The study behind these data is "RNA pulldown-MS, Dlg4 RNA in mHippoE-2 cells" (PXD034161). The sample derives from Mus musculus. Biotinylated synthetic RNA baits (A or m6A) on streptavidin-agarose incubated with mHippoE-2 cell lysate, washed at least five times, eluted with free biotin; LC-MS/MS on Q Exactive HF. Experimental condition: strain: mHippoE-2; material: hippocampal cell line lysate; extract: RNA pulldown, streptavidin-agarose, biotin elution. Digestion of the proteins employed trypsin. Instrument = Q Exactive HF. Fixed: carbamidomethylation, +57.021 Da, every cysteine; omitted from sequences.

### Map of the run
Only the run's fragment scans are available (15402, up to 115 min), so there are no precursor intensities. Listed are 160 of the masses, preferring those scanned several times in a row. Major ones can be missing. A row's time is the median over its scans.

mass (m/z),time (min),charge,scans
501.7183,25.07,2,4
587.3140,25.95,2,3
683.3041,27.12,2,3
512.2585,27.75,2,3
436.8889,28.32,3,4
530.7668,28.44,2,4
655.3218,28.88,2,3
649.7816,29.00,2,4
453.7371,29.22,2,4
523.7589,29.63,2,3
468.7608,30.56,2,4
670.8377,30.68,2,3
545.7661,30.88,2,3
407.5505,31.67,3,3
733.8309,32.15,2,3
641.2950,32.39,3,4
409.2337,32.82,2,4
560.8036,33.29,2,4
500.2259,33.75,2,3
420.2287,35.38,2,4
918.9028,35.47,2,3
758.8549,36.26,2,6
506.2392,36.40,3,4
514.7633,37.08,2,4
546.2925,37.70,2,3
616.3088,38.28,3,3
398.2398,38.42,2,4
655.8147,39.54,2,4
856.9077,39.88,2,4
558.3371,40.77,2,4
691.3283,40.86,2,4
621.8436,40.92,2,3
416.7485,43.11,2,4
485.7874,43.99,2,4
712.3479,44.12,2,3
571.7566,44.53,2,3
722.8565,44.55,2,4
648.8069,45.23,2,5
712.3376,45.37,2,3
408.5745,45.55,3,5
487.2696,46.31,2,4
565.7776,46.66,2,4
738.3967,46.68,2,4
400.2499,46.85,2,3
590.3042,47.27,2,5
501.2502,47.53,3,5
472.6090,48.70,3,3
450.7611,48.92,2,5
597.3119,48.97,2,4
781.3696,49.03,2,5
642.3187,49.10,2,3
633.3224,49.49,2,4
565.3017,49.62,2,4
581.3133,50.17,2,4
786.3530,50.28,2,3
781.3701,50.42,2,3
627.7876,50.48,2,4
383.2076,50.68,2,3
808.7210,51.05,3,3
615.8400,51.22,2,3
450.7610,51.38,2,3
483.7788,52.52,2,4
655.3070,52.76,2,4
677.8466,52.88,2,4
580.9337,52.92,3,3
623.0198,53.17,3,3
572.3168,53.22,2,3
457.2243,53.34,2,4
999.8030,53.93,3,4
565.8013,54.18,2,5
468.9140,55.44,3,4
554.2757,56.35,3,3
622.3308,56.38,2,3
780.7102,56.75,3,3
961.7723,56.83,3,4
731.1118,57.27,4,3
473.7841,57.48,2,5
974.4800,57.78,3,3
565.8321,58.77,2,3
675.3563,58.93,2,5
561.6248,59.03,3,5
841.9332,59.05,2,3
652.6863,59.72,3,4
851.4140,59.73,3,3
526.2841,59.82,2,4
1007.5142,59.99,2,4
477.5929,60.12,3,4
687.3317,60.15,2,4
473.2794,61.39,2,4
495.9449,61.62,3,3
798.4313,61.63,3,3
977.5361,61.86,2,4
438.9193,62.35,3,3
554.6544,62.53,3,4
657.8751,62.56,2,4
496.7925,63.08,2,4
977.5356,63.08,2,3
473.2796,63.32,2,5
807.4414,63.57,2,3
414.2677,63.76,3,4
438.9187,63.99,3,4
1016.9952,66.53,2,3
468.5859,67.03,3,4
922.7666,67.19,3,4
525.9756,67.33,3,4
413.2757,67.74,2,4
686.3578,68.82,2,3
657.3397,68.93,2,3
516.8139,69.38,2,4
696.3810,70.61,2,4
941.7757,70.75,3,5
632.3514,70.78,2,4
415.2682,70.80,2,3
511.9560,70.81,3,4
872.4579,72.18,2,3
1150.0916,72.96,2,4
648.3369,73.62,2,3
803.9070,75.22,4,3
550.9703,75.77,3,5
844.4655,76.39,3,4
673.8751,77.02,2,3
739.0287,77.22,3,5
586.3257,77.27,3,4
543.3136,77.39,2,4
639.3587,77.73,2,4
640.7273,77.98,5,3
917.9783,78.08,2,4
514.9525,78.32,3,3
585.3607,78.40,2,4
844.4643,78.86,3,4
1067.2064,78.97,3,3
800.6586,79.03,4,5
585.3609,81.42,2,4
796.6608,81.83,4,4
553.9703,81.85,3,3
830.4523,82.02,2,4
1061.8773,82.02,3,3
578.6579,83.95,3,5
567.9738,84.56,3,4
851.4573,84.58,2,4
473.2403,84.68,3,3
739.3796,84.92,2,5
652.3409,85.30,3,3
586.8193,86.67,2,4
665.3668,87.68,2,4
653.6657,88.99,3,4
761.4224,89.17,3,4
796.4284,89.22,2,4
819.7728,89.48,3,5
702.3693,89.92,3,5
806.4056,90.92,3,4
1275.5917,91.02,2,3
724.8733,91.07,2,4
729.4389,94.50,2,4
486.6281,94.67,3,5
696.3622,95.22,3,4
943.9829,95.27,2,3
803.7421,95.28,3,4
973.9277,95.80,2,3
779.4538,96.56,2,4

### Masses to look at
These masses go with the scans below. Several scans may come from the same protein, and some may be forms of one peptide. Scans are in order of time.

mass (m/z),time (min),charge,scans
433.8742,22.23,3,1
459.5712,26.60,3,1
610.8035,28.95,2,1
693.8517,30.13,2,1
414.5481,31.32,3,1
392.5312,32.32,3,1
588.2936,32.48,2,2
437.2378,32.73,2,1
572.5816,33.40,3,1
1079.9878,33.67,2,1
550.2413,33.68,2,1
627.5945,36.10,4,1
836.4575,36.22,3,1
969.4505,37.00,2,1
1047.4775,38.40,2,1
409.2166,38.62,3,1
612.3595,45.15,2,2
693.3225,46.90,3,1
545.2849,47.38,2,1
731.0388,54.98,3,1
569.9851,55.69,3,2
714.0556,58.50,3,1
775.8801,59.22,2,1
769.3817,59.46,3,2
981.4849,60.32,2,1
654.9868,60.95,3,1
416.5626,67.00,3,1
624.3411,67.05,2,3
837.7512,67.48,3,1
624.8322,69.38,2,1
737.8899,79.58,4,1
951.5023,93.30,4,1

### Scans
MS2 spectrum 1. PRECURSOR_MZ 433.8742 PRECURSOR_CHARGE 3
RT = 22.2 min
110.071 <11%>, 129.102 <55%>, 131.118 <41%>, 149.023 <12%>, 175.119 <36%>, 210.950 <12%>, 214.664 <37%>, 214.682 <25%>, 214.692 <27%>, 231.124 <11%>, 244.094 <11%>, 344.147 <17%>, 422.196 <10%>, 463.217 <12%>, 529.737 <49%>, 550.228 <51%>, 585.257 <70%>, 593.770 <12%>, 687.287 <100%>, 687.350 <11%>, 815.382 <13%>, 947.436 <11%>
Candidate peptides:
#1 LQDQKHDMER, probability 0.99
Protein: Cytospin-A (Specc1l, Q2KN98)
Assigned peaks: 175.119 is y1, 550.228 is y4, 687.287 is y5, 344.147 is y5²⁺, 815.382 is y6, 529.737 is y8²⁺, 593.770 is y9²⁺, 463.217 is y7-H2O²⁺, 585.257 is y9-NH3²⁺, 244.094 is internal QD, 110.071 is imm H

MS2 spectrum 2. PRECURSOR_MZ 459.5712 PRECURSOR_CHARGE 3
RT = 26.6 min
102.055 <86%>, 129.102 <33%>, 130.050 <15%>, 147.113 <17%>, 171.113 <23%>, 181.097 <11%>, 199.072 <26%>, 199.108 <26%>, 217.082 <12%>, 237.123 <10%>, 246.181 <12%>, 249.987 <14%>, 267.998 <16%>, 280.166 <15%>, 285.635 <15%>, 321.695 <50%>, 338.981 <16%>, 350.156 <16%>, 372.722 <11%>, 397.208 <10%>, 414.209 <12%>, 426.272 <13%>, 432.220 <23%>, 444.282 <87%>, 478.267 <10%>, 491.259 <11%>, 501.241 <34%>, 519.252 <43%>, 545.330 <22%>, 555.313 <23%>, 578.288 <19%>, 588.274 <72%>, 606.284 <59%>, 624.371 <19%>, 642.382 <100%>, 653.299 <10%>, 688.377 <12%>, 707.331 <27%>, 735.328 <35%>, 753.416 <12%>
Candidate peptides:
#1 RSSTSSEPTPTVK, probability 0.99
Protein: Cytospin-A (Specc1l, Q2KN98)
Assigned peaks: 147.113 is y1, 246.181 is y2, 444.282 is y4, 545.330 is y5, 642.382 is y6, 321.695 is y6²⁺, 432.220 is b4, 519.252 is b5, 606.284 is b6, 735.328 is b7, 129.102 is y1-H2O, 426.272 is y4-H2O, 624.371 is y6-H2O, 753.416 is y7-H2O, 414.209 is b4-H2O, 501.241 is b5-H2O, 588.274 is b6-H2O, 491.259 is a5, 578.288 is a6, 707.331 is a7, 171.113 is internal PT-CO, 181.097 is internal PT-H2O, 199.072 is internal SE-H2O, 199.108 is internal PT, 217.082 is internal SE, 397.208 is internal PTPT, 102.055 is imm E

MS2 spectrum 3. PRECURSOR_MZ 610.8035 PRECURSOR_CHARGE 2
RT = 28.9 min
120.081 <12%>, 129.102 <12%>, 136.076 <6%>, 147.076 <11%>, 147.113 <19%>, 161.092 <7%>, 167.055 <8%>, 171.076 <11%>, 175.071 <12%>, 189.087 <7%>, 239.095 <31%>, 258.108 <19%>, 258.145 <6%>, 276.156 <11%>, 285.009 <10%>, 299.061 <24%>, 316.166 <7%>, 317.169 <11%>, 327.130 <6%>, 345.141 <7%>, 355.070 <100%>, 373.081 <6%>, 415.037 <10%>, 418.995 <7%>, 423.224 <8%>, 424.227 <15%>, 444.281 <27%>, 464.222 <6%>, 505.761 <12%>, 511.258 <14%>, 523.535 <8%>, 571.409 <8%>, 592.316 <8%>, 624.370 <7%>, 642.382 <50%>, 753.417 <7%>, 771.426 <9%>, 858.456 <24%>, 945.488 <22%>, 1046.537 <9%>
Against scan 2, this peptide measures about 156.10 Da lighter. The peaks in common include scan 2's y1, y4 and y6.
Candidate peptides:
#1 SSTSSEPTPTVK, probability 0.99
Protein: Cytospin-A (Specc1l, Q2KN98)
Assigned peaks: 147.113 is y1, 444.281 is y4, 642.382 is y6, 771.426 is y7, 858.456 is y8, 945.488 is y9, 1046.537 is y10, 175.071 is b2, 129.102 is y1-H2O, 624.370 is y6-H2O, 753.417 is y7-H2O, 258.108 is b3-H2O, 345.141 is b4-H2O, 147.076 is a2

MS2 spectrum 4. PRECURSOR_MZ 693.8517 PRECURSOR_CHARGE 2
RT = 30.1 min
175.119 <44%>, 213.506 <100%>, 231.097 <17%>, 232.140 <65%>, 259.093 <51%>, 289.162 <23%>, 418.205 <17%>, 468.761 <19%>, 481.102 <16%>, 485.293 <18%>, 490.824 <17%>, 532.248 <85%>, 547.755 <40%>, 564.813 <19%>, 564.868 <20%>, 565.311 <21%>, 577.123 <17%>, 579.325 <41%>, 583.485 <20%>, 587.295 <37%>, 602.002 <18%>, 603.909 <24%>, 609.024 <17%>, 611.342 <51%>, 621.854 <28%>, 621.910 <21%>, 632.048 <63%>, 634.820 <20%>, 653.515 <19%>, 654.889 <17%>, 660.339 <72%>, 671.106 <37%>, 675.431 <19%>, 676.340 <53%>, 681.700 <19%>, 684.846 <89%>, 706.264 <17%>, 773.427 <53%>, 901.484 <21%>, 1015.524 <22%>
Candidate peptides:
#1 EELNQLKNENR, probability 0.99
Protein: Cytospin-A (Specc1l, Q2KN98)
Assigned peaks: 175.119 is y1, 289.162 is y2, 418.205 is y3, 532.248 is y4, 660.339 is y5, 773.427 is y6, 901.484 is y7, 1015.524 is y8, 564.813 is y9²⁺, 259.093 is b2, 231.097 is a2, 684.846 is precursor-H2O²⁺, 565.311 is y9²⁺ iso1

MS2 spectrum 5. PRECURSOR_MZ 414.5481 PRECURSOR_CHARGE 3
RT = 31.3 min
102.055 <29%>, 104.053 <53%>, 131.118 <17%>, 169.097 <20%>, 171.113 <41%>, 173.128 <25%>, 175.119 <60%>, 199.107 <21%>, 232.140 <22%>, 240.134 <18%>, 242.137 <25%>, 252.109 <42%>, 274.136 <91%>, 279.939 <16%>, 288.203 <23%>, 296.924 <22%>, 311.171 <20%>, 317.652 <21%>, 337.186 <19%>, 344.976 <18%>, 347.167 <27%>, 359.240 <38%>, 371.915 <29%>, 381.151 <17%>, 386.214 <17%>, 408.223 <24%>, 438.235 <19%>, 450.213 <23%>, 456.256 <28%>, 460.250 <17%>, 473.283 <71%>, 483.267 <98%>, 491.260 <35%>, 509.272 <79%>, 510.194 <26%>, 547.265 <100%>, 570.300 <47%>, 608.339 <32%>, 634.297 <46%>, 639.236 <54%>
Candidate peptides:
#1 TPPAAAVSPM[+15.9949]QR, probability 0.99
Protein: Cytospin-A (Specc1l, Q2KN98)
Assigned peaks: 175.119 is y1, 450.213 is y3, 547.265 is y4, 274.136 is y4²⁺, 634.297 is y5, 317.652 is y5²⁺, 199.107 is b2, 438.235 is b5, 509.272 is b6, 608.339 is b7, 386.214 is y3-CH4SO, 483.267 is y4-CH4SO, 242.137 is y4-CH4SO²⁺, 570.300 is y5-CH4SO, 491.260 is b6-H2O, 171.113 is a2, 169.097 is internal PA, 240.134 is internal PAA, 311.171 is internal PAAA, 337.186 is internal PPAA, 408.223 is internal PPAAA, 104.053 is imm M
Another precursor seems to contribute: NHEEEMNALR, charge 3, m/z 414.86; its peaks: 252.109 is b2, 288.203 is y2, 359.240 is y3, 381.151 is b3, 473.283 is y4, 510.194 is b4, 639.236 is b5

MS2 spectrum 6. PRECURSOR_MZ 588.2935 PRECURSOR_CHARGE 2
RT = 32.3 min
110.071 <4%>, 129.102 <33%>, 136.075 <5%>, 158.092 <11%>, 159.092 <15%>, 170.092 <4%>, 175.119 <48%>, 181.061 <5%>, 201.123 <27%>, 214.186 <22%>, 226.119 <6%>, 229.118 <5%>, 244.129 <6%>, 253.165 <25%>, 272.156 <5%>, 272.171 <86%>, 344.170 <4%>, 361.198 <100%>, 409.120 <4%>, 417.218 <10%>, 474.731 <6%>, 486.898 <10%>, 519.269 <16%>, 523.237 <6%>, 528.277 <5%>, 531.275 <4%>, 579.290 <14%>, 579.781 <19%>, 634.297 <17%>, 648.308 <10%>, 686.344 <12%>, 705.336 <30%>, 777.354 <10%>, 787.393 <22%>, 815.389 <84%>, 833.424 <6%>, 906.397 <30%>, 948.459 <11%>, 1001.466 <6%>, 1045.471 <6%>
Candidate peptides:
#1 LREESAEWR, probability 0.99
Protein: Cytospin-A (Specc1l, Q2KN98)
Assigned peaks: 175.119 is y1, 361.198 is y2, 648.308 is y5, 777.354 is y6, 906.397 is y7, 528.277 is b4, 686.344 is b6, 815.389 is b7, 1001.466 is b8, 158.092 is y1-NH3, 344.170 is y2-NH3, 1045.471 is y8-NH3, 523.237 is y8-NH3²⁺, 253.165 is b2-NH3, 787.393 is a7, 579.290 is precursor-H2O²⁺, 579.781 is precursor-NH3²⁺, 159.092 is imm W

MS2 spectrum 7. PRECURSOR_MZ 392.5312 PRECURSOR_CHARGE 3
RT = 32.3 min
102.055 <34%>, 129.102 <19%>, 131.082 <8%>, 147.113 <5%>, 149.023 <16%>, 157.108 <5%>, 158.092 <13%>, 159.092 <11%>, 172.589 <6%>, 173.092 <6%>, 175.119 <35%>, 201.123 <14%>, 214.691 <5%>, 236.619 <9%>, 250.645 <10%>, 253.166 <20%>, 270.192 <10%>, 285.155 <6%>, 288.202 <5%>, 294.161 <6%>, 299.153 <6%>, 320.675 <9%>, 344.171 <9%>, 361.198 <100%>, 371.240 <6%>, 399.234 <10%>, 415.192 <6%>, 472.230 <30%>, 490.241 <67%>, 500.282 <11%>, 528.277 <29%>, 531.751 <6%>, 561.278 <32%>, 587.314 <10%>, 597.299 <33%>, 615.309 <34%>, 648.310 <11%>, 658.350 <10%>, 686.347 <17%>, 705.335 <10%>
The same neutral mass as scan 6, at another charge and at about the same time. Recurring here: scan 6's b4, b6, y1, y2 and y5.
Candidate peptides:
#1 LREESAEWR, probability 0.99
Protein: Cytospin-A (Specc1l, Q2KN98)
Assigned peaks: 175.119 is y1, 361.198 is y2, 490.241 is y3, 561.278 is y4, 648.310 is y5, 531.751 is y8²⁺, 270.192 is b2, 399.234 is b3, 528.277 is b4, 615.309 is b5, 686.347 is b6, 157.108 is y1-H2O, 158.092 is y1-NH3, 344.171 is y2-NH3, 172.589 is y2-NH3²⁺, 472.230 is y3-H2O, 236.619 is y3-H2O²⁺, 253.166 is b2-NH3, 597.299 is b5-H2O, 299.153 is b5-H2O²⁺, 371.240 is a3, 500.282 is a4, 587.314 is a5, 658.350 is a6, 415.192 is internal REE, 102.055 is imm E, 159.092 is imm W

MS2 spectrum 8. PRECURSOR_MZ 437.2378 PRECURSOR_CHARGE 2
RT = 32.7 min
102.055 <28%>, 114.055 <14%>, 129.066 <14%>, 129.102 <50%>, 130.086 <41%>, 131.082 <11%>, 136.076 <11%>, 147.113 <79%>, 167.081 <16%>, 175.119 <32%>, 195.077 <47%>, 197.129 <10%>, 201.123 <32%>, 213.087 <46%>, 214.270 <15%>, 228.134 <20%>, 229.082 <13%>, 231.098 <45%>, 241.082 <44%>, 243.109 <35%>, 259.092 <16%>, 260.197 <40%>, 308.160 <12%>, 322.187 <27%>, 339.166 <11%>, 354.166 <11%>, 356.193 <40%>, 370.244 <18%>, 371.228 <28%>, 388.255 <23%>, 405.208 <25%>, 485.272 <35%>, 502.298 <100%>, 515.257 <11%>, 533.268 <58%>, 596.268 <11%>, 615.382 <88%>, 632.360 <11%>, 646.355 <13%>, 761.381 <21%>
Compared with scan 4, the neutral mass is about 513.23 Da lighter. The peaks in common include that scan's b2. Moved by the same mass: scan 4's y5 to 147.113 (y1 here), y6 to 260.197 (y2 here), y7 to 388.255 (y3 here), y8 to 502.298 (y4 here).
Candidate peptides:
#1 EELNQLK, probability 0.98
Protein: Cytospin-A (Specc1l, Q2KN98) (or a close relative)
Assigned peaks: 147.113 is y1, 260.197 is y2, 388.255 is y3, 502.298 is y4, 615.382 is y5, 259.092 is b2, 129.102 is y1-H2O, 130.086 is y1-NH3, 370.244 is y3-H2O, 371.228 is y3-NH3, 485.272 is y4-NH3, 241.082 is b2-H2O, 354.166 is b3-H2O, 596.268 is b5-H2O, 102.055 is a1, 231.098 is a2, 228.134 is internal LN, 243.109 is internal NQ, 356.193 is internal LNQ

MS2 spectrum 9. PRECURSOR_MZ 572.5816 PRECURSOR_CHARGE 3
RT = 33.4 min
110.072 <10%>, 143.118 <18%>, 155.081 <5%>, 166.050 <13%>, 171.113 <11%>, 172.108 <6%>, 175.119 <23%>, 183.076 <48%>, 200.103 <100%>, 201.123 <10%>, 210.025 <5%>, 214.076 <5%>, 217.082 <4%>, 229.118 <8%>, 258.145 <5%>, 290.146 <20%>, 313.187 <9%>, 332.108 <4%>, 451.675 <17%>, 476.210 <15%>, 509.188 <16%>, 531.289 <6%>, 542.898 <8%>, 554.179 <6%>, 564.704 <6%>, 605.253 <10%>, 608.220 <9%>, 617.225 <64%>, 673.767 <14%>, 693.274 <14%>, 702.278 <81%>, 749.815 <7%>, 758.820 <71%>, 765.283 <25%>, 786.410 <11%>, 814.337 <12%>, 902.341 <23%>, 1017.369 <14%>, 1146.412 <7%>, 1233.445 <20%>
Candidate peptides:
#1 AQLGISEDHCEGEDR, probability 0.99
Protein: Cytospin-A (Specc1l, Q2KN98)
Assigned peaks: 175.119 is y1, 290.146 is y2, 476.210 is y4, 605.253 is y5, 765.283 is y6, 902.341 is y7, 451.675 is y7²⁺, 1017.369 is y8, 509.188 is y8²⁺, 1146.412 is y9, 1233.445 is y10, 617.225 is y10²⁺, 673.767 is y11²⁺, 702.278 is y12²⁺, 758.820 is y13²⁺, 200.103 is b2, 313.187 is b3, 564.704 is y9-H2O²⁺, 608.220 is y10-H2O²⁺, 693.274 is y12-H2O²⁺, 749.815 is y13-H2O²⁺, 814.337 is y14-NH3²⁺, 183.076 is b2-NH3, 172.108 is a2, 143.118 is internal LG-CO, 171.113 is internal LG, 201.123 is internal IS, 217.082 is internal SE, 258.145 is internal GIS, 332.108 is internal SED, 110.072 is imm H

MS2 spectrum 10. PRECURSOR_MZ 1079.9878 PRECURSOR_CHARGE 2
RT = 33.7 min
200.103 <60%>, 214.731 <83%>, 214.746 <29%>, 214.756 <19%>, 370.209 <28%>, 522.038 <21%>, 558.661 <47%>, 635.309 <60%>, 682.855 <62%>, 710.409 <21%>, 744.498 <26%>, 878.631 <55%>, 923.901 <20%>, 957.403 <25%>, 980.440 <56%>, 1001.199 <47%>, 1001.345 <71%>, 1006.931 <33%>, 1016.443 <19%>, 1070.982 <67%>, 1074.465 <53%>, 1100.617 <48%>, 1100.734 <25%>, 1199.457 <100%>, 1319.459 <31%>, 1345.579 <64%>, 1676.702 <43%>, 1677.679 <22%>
Against scan 9, the neutral mass is about 443.24 Da heavier. Recurring here: scan 9's b2. Moved by the same mass, divided by the ion's charge: scan 9's y7 to 1345.579 (y11 here), y10 to 1676.702 (y14 here), y12²⁺ to 923.901 (y16²⁺ here), y13²⁺ to 980.440 (y17²⁺ here).
Candidate peptides:
#1 AQLGISEDHCEGEDRSEVK, probability 0.90
Protein: Cytospin-A (Specc1l, Q2KN98)
Assigned peaks: 1345.579 is y11, 1676.702 is y14, 923.901 is y16²⁺, 980.440 is y17²⁺, 200.103 is b2, 370.209 is b4, 957.403 is b17²⁺, 1006.931 is b18²⁺, 1070.982 is precursor-H2O²⁺

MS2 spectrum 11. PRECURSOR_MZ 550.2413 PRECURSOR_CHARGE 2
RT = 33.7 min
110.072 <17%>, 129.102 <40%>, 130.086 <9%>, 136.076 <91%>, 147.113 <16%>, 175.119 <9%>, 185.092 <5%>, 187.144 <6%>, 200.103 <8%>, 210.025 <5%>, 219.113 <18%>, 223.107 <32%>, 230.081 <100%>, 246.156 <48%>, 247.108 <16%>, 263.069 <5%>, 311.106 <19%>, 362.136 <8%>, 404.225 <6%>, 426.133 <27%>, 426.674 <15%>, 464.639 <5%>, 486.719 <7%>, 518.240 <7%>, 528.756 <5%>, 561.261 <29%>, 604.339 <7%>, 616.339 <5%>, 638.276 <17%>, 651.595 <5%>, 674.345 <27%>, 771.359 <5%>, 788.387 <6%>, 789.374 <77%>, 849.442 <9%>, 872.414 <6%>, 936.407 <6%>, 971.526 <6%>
Candidate peptides:
#1 YM[+15.9949]DLAEN[+0.9840]AR, probability 0.99
Protein: Cytospin-A (Specc1l, Q2KN98)
Assigned peaks: 175.119 is y1, 246.156 is y2, 561.261 is y5, 674.345 is y6, 789.374 is y7, 936.407 is y8, 311.106 is b2, 426.133 is b3, 771.359 is y7-H2O, 872.414 is y8-CH4SO, 247.108 is b2-CH4SO, 362.136 is b3-CH4SO, 518.240 is precursor-CH4SO²⁺, 263.069 is internal M[+15.9949]D, 136.076 is imm Y

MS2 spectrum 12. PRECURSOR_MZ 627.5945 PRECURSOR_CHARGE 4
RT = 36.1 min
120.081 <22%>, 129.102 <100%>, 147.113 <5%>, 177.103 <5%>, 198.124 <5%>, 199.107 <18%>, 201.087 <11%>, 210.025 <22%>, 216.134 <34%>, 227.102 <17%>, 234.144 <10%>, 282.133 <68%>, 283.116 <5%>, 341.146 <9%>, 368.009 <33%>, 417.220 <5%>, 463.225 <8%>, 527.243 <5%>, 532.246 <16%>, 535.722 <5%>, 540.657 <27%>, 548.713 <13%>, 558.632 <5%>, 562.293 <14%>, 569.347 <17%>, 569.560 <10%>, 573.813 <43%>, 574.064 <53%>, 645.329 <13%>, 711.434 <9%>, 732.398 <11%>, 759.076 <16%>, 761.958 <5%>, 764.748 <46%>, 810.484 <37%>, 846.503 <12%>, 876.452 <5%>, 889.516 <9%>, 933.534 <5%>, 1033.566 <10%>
Candidate peptides:
#1 SKPENSSSAPTGVKPVRPGAAAALSK, probability 0.90
Protein: Cytospin-A (Specc1l, Q2KN98)
Assigned peaks: 147.113 is y1, 234.144 is y2, 569.347 is y12²⁺, 711.434 is y15²⁺, 761.958 is y16²⁺, 810.484 is y17²⁺, 540.657 is y17³⁺, 889.516 is y19²⁺, 1033.566 is y22²⁺, 732.398 is y23³⁺, 764.748 is y24³⁺, 573.813 is y24⁴⁺, 216.134 is b2, 129.102 is y1-H2O, 198.124 is b2-H2O, 199.107 is b2-NH3, 341.146 is internal PEN, 574.064 is y24⁴⁺ iso1

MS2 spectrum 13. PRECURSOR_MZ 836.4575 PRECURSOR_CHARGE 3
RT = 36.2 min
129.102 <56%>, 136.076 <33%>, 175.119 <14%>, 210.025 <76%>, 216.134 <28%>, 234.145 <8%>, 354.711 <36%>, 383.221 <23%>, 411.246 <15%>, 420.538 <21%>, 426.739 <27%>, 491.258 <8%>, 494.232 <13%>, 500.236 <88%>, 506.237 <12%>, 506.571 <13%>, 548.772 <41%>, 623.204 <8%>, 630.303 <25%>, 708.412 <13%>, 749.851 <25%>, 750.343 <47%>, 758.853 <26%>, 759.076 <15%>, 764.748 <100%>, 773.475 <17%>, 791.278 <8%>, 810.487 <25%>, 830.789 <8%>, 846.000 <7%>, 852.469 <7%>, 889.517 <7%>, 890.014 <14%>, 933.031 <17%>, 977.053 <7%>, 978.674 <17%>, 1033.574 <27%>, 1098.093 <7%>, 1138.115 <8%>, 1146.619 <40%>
The same neutral mass as scan 12, at another charge and at about the same time. Recurring here: scan 12's b2, y2, y17²⁺, y19²⁺, y22²⁺ and y24³⁺.
Candidate peptides:
#1 SKPENSSSAPTGVKPVRPGAAAALSK, probability 0.90
Protein: Cytospin-A (Specc1l, Q2KN98)
Assigned peaks: 234.145 is y2, 810.487 is y17²⁺, 846.000 is y18²⁺, 889.517 is y19²⁺, 933.031 is y20²⁺, 1033.574 is y22²⁺, 1098.093 is y23²⁺, 1146.619 is y24²⁺, 764.748 is y24³⁺, 216.134 is b2, 129.102 is y1-H2O, 1138.115 is y24-NH3²⁺, 830.789 is precursor-NH3³⁺, 890.014 is y19²⁺ iso1

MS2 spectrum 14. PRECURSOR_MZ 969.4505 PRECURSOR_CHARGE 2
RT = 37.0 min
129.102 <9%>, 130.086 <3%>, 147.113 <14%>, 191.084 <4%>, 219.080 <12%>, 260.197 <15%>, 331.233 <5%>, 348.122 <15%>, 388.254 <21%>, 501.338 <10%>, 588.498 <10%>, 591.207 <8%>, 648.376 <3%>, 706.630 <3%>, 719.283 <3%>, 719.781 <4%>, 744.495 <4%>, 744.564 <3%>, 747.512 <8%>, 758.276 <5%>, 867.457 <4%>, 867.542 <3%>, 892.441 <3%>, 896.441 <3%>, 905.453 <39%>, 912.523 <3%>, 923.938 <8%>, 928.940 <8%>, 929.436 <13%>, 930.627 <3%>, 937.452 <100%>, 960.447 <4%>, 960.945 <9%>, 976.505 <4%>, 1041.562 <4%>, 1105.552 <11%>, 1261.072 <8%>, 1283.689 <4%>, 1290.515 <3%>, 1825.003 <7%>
Candidate peptides:
#1 M[+15.9949]AEQDNKEAQEM[+15.9949]IGALK, probability 0.99
Protein: Cytospin-A (Specc1l, Q2KN98)
Assigned peaks: 147.113 is y1, 260.197 is y2, 331.233 is y3, 388.254 is y4, 501.338 is y5, 648.376 is y6, 976.505 is y9, 1105.552 is y10, 219.080 is b2, 348.122 is b3, 591.207 is b5, 1290.515 is b11, 719.283 is b12²⁺, 129.102 is y1-H2O, 130.086 is y1-NH3, 1041.562 is y10-CH4SO, 1283.689 is y12-CH4SO, 191.084 is a2, 937.452 is precursor-CH4SO²⁺, 960.447 is precursor-H2O²⁺, 960.945 is precursor-NH3²⁺, 719.781 is b12²⁺ iso1

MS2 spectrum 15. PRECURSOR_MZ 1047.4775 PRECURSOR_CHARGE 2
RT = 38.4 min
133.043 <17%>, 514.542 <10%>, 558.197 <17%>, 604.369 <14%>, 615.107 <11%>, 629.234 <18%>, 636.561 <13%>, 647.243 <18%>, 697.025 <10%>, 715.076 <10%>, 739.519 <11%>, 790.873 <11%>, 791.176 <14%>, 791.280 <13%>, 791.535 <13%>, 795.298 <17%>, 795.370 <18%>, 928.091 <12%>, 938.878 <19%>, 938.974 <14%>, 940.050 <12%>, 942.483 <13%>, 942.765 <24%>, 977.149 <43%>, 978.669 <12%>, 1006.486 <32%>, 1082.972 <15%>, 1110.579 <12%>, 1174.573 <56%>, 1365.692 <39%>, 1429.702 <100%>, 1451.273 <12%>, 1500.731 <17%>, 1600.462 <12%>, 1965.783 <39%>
Candidate peptides:
#1 STCSSAAPSAPAPAM[+15.9949]TISENK, probability 0.60
Protein: Cytospin-A (Specc1l, Q2KN98), if the peptide is right
Assigned peaks: 1006.486 is y9, 1174.573 is y11, 1429.702 is y14, 1500.731 is y15, 942.483 is y9-CH4SO, 1110.579 is y11-CH4SO, 1365.692 is y14-CH4SO, 647.243 is b7-H2O, 133.043 is imm C(cam)

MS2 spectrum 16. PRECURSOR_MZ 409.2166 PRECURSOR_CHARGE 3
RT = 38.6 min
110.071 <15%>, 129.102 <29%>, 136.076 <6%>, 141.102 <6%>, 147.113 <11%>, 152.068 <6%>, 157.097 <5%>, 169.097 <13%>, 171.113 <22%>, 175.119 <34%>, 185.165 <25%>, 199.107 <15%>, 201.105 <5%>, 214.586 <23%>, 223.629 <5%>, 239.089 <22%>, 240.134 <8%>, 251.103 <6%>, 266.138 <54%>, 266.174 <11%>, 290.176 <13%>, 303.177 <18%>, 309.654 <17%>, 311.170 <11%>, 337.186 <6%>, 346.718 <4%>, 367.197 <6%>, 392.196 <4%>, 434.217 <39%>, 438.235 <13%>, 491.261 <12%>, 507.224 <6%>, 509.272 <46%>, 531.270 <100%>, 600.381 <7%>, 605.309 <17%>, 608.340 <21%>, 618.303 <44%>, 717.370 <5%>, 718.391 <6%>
Compared with scan 5, this peptide measures about 15.99 Da lighter. Recurring here: scan 5's b2, b5, b6, b7 and y1. Moved by the same mass, divided by the ion's charge: scan 5's y3 to 434.217, y4 to 531.270, y4²⁺ to 266.138, y5 to 618.303, y5²⁺ to 309.654.
Candidate peptides:
#1 TPPAAAVSPMQR, probability 0.99
Protein: Cytospin-A (Specc1l, Q2KN98)
Assigned peaks: 175.119 is y1, 303.177 is y2, 434.217 is y3, 531.270 is y4, 266.138 is y4²⁺, 618.303 is y5, 309.654 is y5²⁺, 717.370 is y6, 199.107 is b2, 367.197 is b4, 438.235 is b5, 509.272 is b6, 608.340 is b7, 491.261 is b6-H2O, 171.113 is a2, 141.102 is internal PA-CO, 169.097 is internal PA, 240.134 is internal PAA, 311.170 is internal PAAA, 337.186 is internal PPAA

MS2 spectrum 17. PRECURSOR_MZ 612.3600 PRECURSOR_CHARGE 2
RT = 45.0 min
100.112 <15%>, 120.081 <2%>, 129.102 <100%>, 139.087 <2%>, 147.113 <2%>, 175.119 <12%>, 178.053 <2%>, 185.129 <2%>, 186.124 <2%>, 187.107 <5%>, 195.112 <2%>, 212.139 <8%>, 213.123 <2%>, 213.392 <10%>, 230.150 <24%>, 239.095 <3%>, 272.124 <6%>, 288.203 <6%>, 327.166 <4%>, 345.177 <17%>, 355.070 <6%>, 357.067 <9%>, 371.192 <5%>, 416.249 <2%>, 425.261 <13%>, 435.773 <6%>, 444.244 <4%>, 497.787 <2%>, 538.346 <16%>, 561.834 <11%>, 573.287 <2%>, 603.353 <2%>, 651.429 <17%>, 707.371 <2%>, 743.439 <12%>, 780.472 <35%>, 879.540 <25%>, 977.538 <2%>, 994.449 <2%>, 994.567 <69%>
Candidate peptides:
#1 TKDVEILHLR, probability 0.99
Protein: Cytospin-A (Specc1l, Q2KN98)
Assigned peaks: 175.119 is y1, 288.203 is y2, 425.261 is y3, 538.346 is y4, 651.429 is y5, 780.472 is y6, 879.540 is y7, 994.567 is y8, 497.787 is y8²⁺, 561.834 is y9²⁺, 230.150 is b2, 345.177 is b3, 444.244 is b4, 573.287 is b5, 977.538 is y8-NH3, 212.139 is b2-H2O, 213.123 is b2-NH3, 327.166 is b3-H2O, 416.249 is a4, 603.353 is precursor-H2O²⁺

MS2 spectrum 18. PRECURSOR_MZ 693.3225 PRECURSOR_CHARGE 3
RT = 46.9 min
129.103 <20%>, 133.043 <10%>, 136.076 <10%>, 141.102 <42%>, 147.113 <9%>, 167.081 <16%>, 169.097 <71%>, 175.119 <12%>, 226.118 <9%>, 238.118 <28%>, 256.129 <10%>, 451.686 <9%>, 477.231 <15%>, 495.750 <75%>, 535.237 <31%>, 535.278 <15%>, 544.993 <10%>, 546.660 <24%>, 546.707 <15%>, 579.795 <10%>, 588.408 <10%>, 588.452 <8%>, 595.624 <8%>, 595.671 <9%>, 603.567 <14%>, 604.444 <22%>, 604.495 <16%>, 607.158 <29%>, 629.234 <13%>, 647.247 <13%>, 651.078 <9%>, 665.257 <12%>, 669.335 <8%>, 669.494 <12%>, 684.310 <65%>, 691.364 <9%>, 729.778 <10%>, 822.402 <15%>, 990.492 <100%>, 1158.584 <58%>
Candidate peptides:
#1 STCSSAAPSAPAPAMTISENK, probability 0.90
Protein: Cytospin-A (Specc1l, Q2KN98)
Assigned peaks: 147.113 is y1, 477.231 is y4, 691.364 is y6, 822.402 is y7, 990.492 is y9, 495.750 is y9²⁺, 1158.584 is y11, 579.795 is y11²⁺, 665.257 is b7, 129.103 is y1-H2O, 647.247 is b7-H2O, 238.118 is internal APS-H2O, 256.129 is internal APS, 133.043 is imm C(cam)

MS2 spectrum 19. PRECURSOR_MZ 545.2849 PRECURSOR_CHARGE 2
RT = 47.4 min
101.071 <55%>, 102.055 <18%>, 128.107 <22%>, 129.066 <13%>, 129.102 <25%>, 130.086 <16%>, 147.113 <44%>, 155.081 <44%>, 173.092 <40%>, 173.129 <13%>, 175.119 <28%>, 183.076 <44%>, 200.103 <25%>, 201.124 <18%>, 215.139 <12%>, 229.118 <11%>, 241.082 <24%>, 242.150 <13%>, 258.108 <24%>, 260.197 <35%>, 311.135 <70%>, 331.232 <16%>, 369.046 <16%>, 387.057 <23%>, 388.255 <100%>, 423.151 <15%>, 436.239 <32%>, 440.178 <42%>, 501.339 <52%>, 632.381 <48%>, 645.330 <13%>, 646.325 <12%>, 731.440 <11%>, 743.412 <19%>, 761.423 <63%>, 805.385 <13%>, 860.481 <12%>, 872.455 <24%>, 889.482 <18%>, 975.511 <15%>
Compared with scan 14, the neutral mass is about 848.33 Da lighter. Shared peaks include that scan's y1, y2, y3, y4 and y5.
Candidate peptides:
#1 EAQEMIGALK, probability 0.99
Protein: Cytospin-A (Specc1l, Q2KN98)
Assigned peaks: 147.113 is y1, 260.197 is y2, 331.232 is y3, 388.255 is y4, 501.339 is y5, 632.381 is y6, 761.423 is y7, 889.482 is y8, 129.102 is y1-H2O, 130.086 is y1-NH3, 743.412 is y7-H2O, 872.455 is y8-NH3, 436.239 is y8-H2O²⁺, 183.076 is b2-H2O, 311.135 is b3-H2O, 440.178 is b4-H2O, 102.055 is a1, 173.092 is a2, 129.066 is internal GA, 200.103 is internal AQ, 242.150 is internal IGA, 258.108 is internal QE, 101.071 is imm Q

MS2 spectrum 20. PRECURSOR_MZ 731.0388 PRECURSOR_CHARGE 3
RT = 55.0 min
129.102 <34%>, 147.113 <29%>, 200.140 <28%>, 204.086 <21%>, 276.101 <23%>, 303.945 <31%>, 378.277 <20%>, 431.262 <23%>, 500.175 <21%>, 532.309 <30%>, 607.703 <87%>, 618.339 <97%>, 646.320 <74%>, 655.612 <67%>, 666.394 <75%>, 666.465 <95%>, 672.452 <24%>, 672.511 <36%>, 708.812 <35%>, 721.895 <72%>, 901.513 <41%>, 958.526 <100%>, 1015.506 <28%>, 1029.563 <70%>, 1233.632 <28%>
Candidate peptides:
#1 TKSNDDLLAGM[+15.9949]AGGVNVTNGIK, probability 0.90
Protein: Cytospin-A (Specc1l, Q2KN98)
Assigned peaks: 147.113 is y1, 431.262 is y4, 532.309 is y5, 901.513 is y9, 958.526 is y10, 1029.563 is y11, 1233.632 is y13, 1015.506 is b10, 129.102 is y1-H2O, 276.101 is internal AGM[+15.9949]

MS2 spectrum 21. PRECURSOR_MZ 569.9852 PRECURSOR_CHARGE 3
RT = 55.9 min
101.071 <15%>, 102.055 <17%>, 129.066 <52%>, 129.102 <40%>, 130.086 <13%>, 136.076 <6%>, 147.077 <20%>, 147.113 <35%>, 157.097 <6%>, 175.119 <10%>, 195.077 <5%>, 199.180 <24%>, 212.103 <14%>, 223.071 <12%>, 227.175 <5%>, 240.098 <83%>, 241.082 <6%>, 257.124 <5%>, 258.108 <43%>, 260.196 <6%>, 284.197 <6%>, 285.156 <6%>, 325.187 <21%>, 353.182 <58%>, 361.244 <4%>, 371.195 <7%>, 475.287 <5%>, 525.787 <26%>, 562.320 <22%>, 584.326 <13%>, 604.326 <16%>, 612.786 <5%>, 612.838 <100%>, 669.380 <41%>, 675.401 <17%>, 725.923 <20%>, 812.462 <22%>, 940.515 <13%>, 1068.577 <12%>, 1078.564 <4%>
Candidate peptides:
#1 EQLLGVQQHLSNTLK, probability 0.99
Protein: Cytospin-A (Specc1l, Q2KN98)
Assigned peaks: 147.113 is y1, 260.196 is y2, 361.244 is y3, 475.287 is y4, 562.320 is y5, 675.401 is y6, 812.462 is y7, 940.515 is y8, 1068.577 is y9, 584.326 is y10²⁺, 612.838 is y11²⁺, 669.380 is y12²⁺, 725.923 is y13²⁺, 258.108 is b2, 371.195 is b3, 129.102 is y1-H2O, 130.086 is y1-NH3, 525.787 is y9-H2O²⁺, 604.326 is y11-NH3²⁺, 240.098 is b2-H2O, 241.082 is b2-NH3, 353.182 is b3-H2O, 102.055 is a1, 157.097 is internal GV, 199.180 is internal LL-CO, 227.175 is internal LL, 257.124 is internal QQ, 284.197 is internal LLG, 285.156 is internal GVQ, 101.071 is imm Q

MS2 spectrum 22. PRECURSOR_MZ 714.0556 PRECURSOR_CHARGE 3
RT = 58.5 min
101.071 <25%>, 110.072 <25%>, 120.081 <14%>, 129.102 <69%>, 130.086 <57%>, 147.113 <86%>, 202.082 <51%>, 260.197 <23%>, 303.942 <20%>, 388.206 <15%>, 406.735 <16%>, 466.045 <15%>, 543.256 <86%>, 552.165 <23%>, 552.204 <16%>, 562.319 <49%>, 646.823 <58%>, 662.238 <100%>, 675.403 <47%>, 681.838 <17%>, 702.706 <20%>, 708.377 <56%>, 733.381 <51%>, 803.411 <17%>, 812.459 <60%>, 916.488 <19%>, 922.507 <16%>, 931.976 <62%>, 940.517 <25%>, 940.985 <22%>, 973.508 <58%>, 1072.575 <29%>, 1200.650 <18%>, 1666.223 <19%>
Against scan 21, this peptide measures about 432.21 Da heavier. Shared peaks include that scan's y1, y2, y5, y6, y7 and y8. Moved by the same mass: that scan's b3 to 803.411 (b6 here).
Candidate peptides:
#1 FEREQLLGVQQHLSNTLK, probability 0.99
Protein: Cytospin-A (Specc1l, Q2KN98)
Assigned peaks: 147.113 is y1, 260.197 is y2, 562.319 is y5, 675.403 is y6, 812.459 is y7, 406.735 is y7²⁺, 940.517 is y8, 803.411 is b6, 916.488 is b7, 973.508 is b8, 1072.575 is b9, 733.381 is b12²⁺, 940.985 is b16²⁺, 129.102 is y1-H2O, 130.086 is y1-NH3, 922.507 is y8-H2O, 931.976 is b16-H2O²⁺, 708.377 is precursor-NH3³⁺, 202.082 is internal SN, 101.071 is imm Q, 110.072 is imm H, 120.081 is imm F

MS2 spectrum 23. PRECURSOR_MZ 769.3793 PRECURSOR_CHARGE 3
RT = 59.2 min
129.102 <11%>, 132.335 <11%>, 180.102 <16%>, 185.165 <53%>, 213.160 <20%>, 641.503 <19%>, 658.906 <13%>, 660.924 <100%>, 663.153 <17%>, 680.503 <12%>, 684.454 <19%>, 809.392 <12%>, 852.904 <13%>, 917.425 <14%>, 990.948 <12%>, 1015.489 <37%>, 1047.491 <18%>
Candidate peptides:
#1 VILM[+15.9949]ESLCQQSDKLEHFGR, probability 0.90
Protein: Cytospin-A (Specc1l, Q2KN98)
Assigned peaks: 809.392 is y13²⁺, 852.904 is y14²⁺, 917.425 is y15²⁺, 990.948 is y16²⁺, 1047.491 is y17²⁺, 213.160 is b2, 1015.489 is y17-CH4SO²⁺, 185.165 is a2

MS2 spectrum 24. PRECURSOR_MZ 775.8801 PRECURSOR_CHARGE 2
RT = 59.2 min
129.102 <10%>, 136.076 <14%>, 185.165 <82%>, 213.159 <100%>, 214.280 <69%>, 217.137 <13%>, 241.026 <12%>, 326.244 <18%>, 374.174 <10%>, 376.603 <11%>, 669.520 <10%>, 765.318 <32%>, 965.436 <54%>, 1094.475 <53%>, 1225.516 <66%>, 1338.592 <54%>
Candidate peptides:
#1 VILMESLCQQSDK, probability 0.90
Protein: Cytospin-A (Specc1l, Q2KN98)
Assigned peaks: 765.318 is y6, 965.436 is y8, 1094.475 is y9, 1225.516 is y10, 1338.592 is y11, 213.159 is b2, 326.244 is b3, 129.102 is y1-H2O, 185.165 is a2, 374.174 is internal LME

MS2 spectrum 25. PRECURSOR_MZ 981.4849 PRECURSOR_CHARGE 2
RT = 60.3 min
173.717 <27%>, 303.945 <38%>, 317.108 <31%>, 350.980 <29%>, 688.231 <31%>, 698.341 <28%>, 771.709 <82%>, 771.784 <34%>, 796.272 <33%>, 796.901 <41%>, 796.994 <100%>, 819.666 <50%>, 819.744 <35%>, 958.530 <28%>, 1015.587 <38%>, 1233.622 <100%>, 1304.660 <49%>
Candidate peptides:
#1 SNDDLLAGM[+15.9949]AGGVNVTNGIK, probability 0.60
Protein: Cytospin-A (Specc1l, Q2KN98), if the peptide is right
Assigned peaks: 958.530 is y10, 1233.622 is y13, 1304.660 is y14, 317.108 is b3

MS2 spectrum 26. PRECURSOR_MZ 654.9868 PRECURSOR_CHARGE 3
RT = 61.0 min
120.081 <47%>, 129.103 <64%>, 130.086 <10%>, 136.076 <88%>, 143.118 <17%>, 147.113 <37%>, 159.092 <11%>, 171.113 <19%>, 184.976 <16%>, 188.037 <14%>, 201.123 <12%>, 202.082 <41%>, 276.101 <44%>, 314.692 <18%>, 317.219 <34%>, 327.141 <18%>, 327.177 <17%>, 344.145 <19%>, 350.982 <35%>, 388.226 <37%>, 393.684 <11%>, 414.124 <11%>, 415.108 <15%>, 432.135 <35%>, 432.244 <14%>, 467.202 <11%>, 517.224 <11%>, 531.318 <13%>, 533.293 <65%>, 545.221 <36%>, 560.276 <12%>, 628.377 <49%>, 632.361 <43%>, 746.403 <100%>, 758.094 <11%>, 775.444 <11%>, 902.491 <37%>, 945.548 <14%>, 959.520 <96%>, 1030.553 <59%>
Candidate peptides:
#1 SNDDLLAGM[+15.9949]AGGVNVTN[+0.9840]GIK, probability 0.99
Protein: Cytospin-A (Specc1l, Q2KN98)
Assigned peaks: 147.113 is y1, 317.219 is y3, 432.244 is y4, 533.293 is y5, 632.361 is y6, 746.403 is y7, 902.491 is y9, 959.520 is y10, 1030.553 is y11, 202.082 is b2, 432.135 is b4, 545.221 is b5, 129.103 is y1-H2O, 130.086 is y1-NH3, 414.124 is b4-H2O, 415.108 is b4-NH3, 517.224 is a5, 143.118 is internal GI-CO, 171.113 is internal GI, 201.123 is internal VT, 276.101 is internal AGM[+15.9949], 344.145 is internal DDL

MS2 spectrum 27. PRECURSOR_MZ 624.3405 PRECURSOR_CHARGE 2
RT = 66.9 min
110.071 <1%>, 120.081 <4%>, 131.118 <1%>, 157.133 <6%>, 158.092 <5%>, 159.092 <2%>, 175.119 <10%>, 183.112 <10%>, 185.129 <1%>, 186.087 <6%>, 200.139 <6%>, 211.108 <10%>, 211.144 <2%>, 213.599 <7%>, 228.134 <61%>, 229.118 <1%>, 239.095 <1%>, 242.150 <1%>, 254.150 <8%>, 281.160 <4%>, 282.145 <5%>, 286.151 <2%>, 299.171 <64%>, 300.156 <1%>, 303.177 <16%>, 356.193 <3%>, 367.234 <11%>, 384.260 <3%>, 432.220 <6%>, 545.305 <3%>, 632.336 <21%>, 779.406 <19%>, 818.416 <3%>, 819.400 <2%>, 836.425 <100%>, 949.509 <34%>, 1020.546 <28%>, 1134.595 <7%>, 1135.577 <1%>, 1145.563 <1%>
Candidate peptides:
#1 LNALGFSLEQR, probability 0.99
Protein: Cytospin-A (Specc1l, Q2KN98)
Assigned peaks: 175.119 is y1, 303.177 is y2, 432.220 is y3, 545.305 is y4, 632.336 is y5, 779.406 is y6, 836.425 is y7, 949.509 is y8, 1020.546 is y9, 1134.595 is y10, 228.134 is b2, 299.171 is b3, 158.092 is y1-NH3, 286.151 is y2-NH3, 818.416 is y7-H2O, 819.400 is y7-NH3, 211.108 is b2-NH3, 281.160 is b3-H2O, 282.145 is b3-NH3, 200.139 is a2, 157.133 is internal AL-CO, 185.129 is internal AL, 186.087 is internal NA, 242.150 is internal ALG, 356.193 is internal NALG, 120.081 is imm F

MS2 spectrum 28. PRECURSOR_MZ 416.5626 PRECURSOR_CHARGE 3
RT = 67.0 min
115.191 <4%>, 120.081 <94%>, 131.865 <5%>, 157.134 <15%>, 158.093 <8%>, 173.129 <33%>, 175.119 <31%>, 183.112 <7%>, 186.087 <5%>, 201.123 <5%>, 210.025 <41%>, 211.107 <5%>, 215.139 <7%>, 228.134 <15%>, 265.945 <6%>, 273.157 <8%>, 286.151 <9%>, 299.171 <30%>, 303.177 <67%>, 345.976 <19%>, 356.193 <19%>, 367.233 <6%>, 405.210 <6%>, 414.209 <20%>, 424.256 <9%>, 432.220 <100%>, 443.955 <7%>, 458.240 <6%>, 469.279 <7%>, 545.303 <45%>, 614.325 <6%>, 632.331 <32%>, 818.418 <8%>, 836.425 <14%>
Same neutral mass as scan 27, at another charge and at about the same time. Recurring here: that scan's b2, b3, y1, y2, y3, y4, y5 and y7.
Candidate peptides:
#1 LNALGFSLEQR, probability 0.99
Protein: Cytospin-A (Specc1l, Q2KN98)
Assigned peaks: 175.119 is y1, 303.177 is y2, 432.220 is y3, 545.303 is y4, 273.157 is y4²⁺, 632.331 is y5, 836.425 is y7, 228.134 is b2, 299.171 is b3, 469.279 is b5, 158.093 is y1-NH3, 286.151 is y2-NH3, 414.209 is y3-H2O, 614.325 is y5-H2O, 818.418 is y7-H2O, 211.107 is b2-NH3, 173.129 is internal SL-CO, 183.112 is internal SL-H2O, 186.087 is internal NA, 201.123 is internal SL, 356.193 is internal NALG, 405.210 is internal LGFS, 120.081 is imm F

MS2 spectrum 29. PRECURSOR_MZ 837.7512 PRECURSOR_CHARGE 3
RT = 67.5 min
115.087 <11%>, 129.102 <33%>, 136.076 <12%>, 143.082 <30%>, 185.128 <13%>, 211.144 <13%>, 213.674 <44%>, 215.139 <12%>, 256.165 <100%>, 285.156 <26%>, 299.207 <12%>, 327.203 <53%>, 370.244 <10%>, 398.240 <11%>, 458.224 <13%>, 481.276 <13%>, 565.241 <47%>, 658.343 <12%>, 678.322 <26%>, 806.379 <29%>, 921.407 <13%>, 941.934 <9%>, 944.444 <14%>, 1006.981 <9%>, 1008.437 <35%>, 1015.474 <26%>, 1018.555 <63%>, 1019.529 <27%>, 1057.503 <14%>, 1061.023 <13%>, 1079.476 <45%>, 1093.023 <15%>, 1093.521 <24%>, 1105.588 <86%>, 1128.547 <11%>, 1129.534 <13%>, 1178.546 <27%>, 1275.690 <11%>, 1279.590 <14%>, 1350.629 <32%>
Candidate peptides:
#1 AALAATLEEYKATVASDQIEM[+15.9949]NR, probability 0.99
Protein: Cytospin-A (Specc1l, Q2KN98)
Assigned peaks: 565.241 is y4, 678.322 is y5, 806.379 is y6, 921.407 is y7, 1008.437 is y8, 1079.476 is y9, 1178.546 is y10, 1279.590 is y11, 1350.629 is y12, 1006.981 is y17²⁺, 1057.503 is y18²⁺, 1093.023 is y19²⁺, 1128.547 is y20²⁺, 143.082 is b2, 256.165 is b3, 327.203 is b4, 398.240 is b5, 944.444 is y8-CH4SO, 1015.474 is y9-CH4SO, 941.934 is y16-NH3²⁺, 1061.023 is y19-CH4SO²⁺, 481.276 is b6-H2O, 658.343 is b13-H2O²⁺, 115.087 is a2, 299.207 is a4, 370.244 is a5, 185.128 is internal AL, 215.139 is internal TL, 136.076 is imm Y, 1093.521 is y19²⁺ iso1

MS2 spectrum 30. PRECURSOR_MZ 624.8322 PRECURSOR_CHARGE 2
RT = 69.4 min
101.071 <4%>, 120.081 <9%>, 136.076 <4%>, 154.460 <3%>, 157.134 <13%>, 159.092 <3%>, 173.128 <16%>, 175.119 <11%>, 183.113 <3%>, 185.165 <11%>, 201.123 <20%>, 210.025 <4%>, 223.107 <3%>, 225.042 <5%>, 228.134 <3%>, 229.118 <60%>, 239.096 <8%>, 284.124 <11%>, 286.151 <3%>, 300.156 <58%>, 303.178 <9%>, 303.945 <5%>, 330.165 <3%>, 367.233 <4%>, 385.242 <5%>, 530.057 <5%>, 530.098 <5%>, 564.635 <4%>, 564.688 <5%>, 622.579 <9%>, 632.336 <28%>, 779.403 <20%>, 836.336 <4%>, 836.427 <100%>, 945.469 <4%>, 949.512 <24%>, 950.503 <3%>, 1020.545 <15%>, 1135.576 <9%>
Relative to scan 27, this peptide measures about 0.98 Da heavier. Shared peaks include that scan's y1, y2, y5, y6, y7, y8 and y9. Moved by the same mass: scan 27's b2 to 229.118, b3 to 300.156, y10 to 1135.576.
Candidate peptides:
#1 LN[+0.9840]ALGFSLEQR, probability 0.99
Protein: Cytospin-A (Specc1l, Q2KN98)
Assigned peaks: 175.119 is y1, 303.178 is y2, 632.336 is y5, 779.403 is y6, 836.427 is y7, 949.512 is y8, 1020.545 is y9, 1135.576 is y10, 229.118 is b2, 300.156 is b3, 286.151 is y2-NH3, 201.123 is a2, 330.165 is internal SLE, 101.071 is imm Q, 120.081 is imm F

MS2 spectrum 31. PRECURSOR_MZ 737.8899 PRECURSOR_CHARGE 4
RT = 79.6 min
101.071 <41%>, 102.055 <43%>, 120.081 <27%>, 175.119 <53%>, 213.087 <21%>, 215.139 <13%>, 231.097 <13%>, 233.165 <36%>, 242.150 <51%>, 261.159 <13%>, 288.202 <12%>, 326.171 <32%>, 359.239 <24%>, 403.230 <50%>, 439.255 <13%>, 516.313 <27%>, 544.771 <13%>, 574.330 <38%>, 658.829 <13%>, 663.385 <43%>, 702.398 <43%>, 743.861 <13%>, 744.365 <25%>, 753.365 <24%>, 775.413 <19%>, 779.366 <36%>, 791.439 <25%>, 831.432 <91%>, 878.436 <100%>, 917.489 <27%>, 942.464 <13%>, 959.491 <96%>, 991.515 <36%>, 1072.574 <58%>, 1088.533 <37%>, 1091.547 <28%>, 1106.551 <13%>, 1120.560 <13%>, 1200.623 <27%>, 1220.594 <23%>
Candidate peptides:
#1 ETIIAHQPTDVESTLLQLQEQNTAIR, probability 0.90
Protein: Cytospin-A (Specc1l, Q2KN98)
Assigned peaks: 175.119 is y1, 288.202 is y2, 359.239 is y3, 574.330 is y5, 831.432 is y7, 959.491 is y8, 1072.574 is y9, 1200.623 is y10, 231.097 is b2, 991.515 is b9, 1106.551 is b10, 942.464 is y8-NH3, 213.087 is b2-H2O, 326.171 is b3-H2O, 439.255 is b4-H2O, 775.413 is b7-H2O, 1088.533 is b10-H2O, 544.771 is b10-H2O²⁺, 658.829 is b12-H2O²⁺, 753.365 is b14-NH3²⁺, 102.055 is a1, 215.139 is internal TI, 242.150 is internal LQ, 101.071 is imm Q

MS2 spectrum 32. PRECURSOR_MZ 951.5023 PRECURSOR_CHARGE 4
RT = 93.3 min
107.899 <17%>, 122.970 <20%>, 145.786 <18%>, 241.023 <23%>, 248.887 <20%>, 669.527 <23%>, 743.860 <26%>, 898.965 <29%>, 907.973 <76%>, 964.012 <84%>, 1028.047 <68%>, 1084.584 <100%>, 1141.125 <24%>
Candidate peptides:
#1 ETIIAHQPTDVESTLLQLQEQNTAIREELNQLK, probability 0.60
Protein: Cytospin-A (Specc1l, Q2KN98), if the peptide is right
Assigned peaks: 964.012 is y16²⁺, 1028.047 is y17²⁺, 1084.584 is y18²⁺, 1141.125 is y19²⁺, 898.965 is y15-NH3²⁺

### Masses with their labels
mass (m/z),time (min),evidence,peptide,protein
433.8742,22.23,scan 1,LQDQKHDMER,Specc1l
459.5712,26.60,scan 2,RSSTSSEPTPTVK,Specc1l
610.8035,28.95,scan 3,SSTSSEPTPTVK,Specc1l
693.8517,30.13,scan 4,EELNQLKNENR,Specc1l
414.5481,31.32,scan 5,TPPAAAVSPM[+15.9949]QR,Specc1l
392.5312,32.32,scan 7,LREESAEWR,Specc1l
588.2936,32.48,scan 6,LREESAEWR,Specc1l
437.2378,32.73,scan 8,EELNQLK,Specc1l (or a close relative)
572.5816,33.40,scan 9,AQLGISEDHCEGEDR,Specc1l
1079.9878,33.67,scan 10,AQLGISEDHCEGEDRSEVK,Specc1l
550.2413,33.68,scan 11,YM[+15.9949]DLAEN[+0.9840]AR,Specc1l
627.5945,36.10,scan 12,SKPENSSSAPTGVKPVRPGAAAALSK,Specc1l
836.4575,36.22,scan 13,SKPENSSSAPTGVKPVRPGAAAALSK,Specc1l
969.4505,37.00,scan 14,M[+15.9949]AEQDNKEAQEM[+15.9949]IGALK,Specc1l
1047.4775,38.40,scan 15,STCSSAAPSAPAPAM[+15.9949]TISENK (uncertain),"Specc1l, if the peptide is right"
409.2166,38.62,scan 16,TPPAAAVSPMQR,Specc1l
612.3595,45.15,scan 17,TKDVEILHLR,Specc1l
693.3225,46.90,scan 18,STCSSAAPSAPAPAMTISENK,Specc1l
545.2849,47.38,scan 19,EAQEMIGALK,Specc1l
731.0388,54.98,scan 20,TKSNDDLLAGM[+15.9949]AGGVNVTNGIK,Specc1l
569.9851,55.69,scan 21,EQLLGVQQHLSNTLK,Specc1l
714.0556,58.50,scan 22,FEREQLLGVQQHLSNTLK,Specc1l
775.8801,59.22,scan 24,VILMESLCQQSDK,Specc1l
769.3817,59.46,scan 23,VILM[+15.9949]ESLCQQSDKLEHFGR,Specc1l
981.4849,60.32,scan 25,SNDDLLAGM[+15.9949]AGGVNVTNGIK (uncertain),"Specc1l, if the peptide is right"
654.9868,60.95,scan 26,SNDDLLAGM[+15.9949]AGGVNVTN[+0.9840]GIK,Specc1l
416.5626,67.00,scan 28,LNALGFSLEQR,Specc1l
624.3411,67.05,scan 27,LNALGFSLEQR,Specc1l
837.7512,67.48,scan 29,AALAATLEEYKATVASDQIEM[+15.9949]NR,Specc1l
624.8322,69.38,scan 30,LN[+0.9840]ALGFSLEQR,Specc1l
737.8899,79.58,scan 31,ETIIAHQPTDVESTLLQLQEQNTAIR,Specc1l
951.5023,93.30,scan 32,ETIIAHQPTDVESTLLQLQEQNTAIREELNQLK (uncertain),"Specc1l, if the peptide is right"

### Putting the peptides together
- Scans 1, 2, 3, 4, 5, 6, 7, 8, 9, 10, 11, 12, 13, 14, 16, 17, 18, 19, 20, 21, 22, 23, 24, 26, 27, 28, 29, 30 and 31: 24 peptides of Cytospin-A (Specc1l, Q2KN98). These scans cover residues 26-73, 77-97, 194-203, 211-266, 272-282, 444-462, 496-539, 557-579, 722-731, 740-748, 831-843 and 875-886 of its 1118 residues. 1 of the peptides could also come from a close relative. Scans 15, 25 and 32 may belong here too.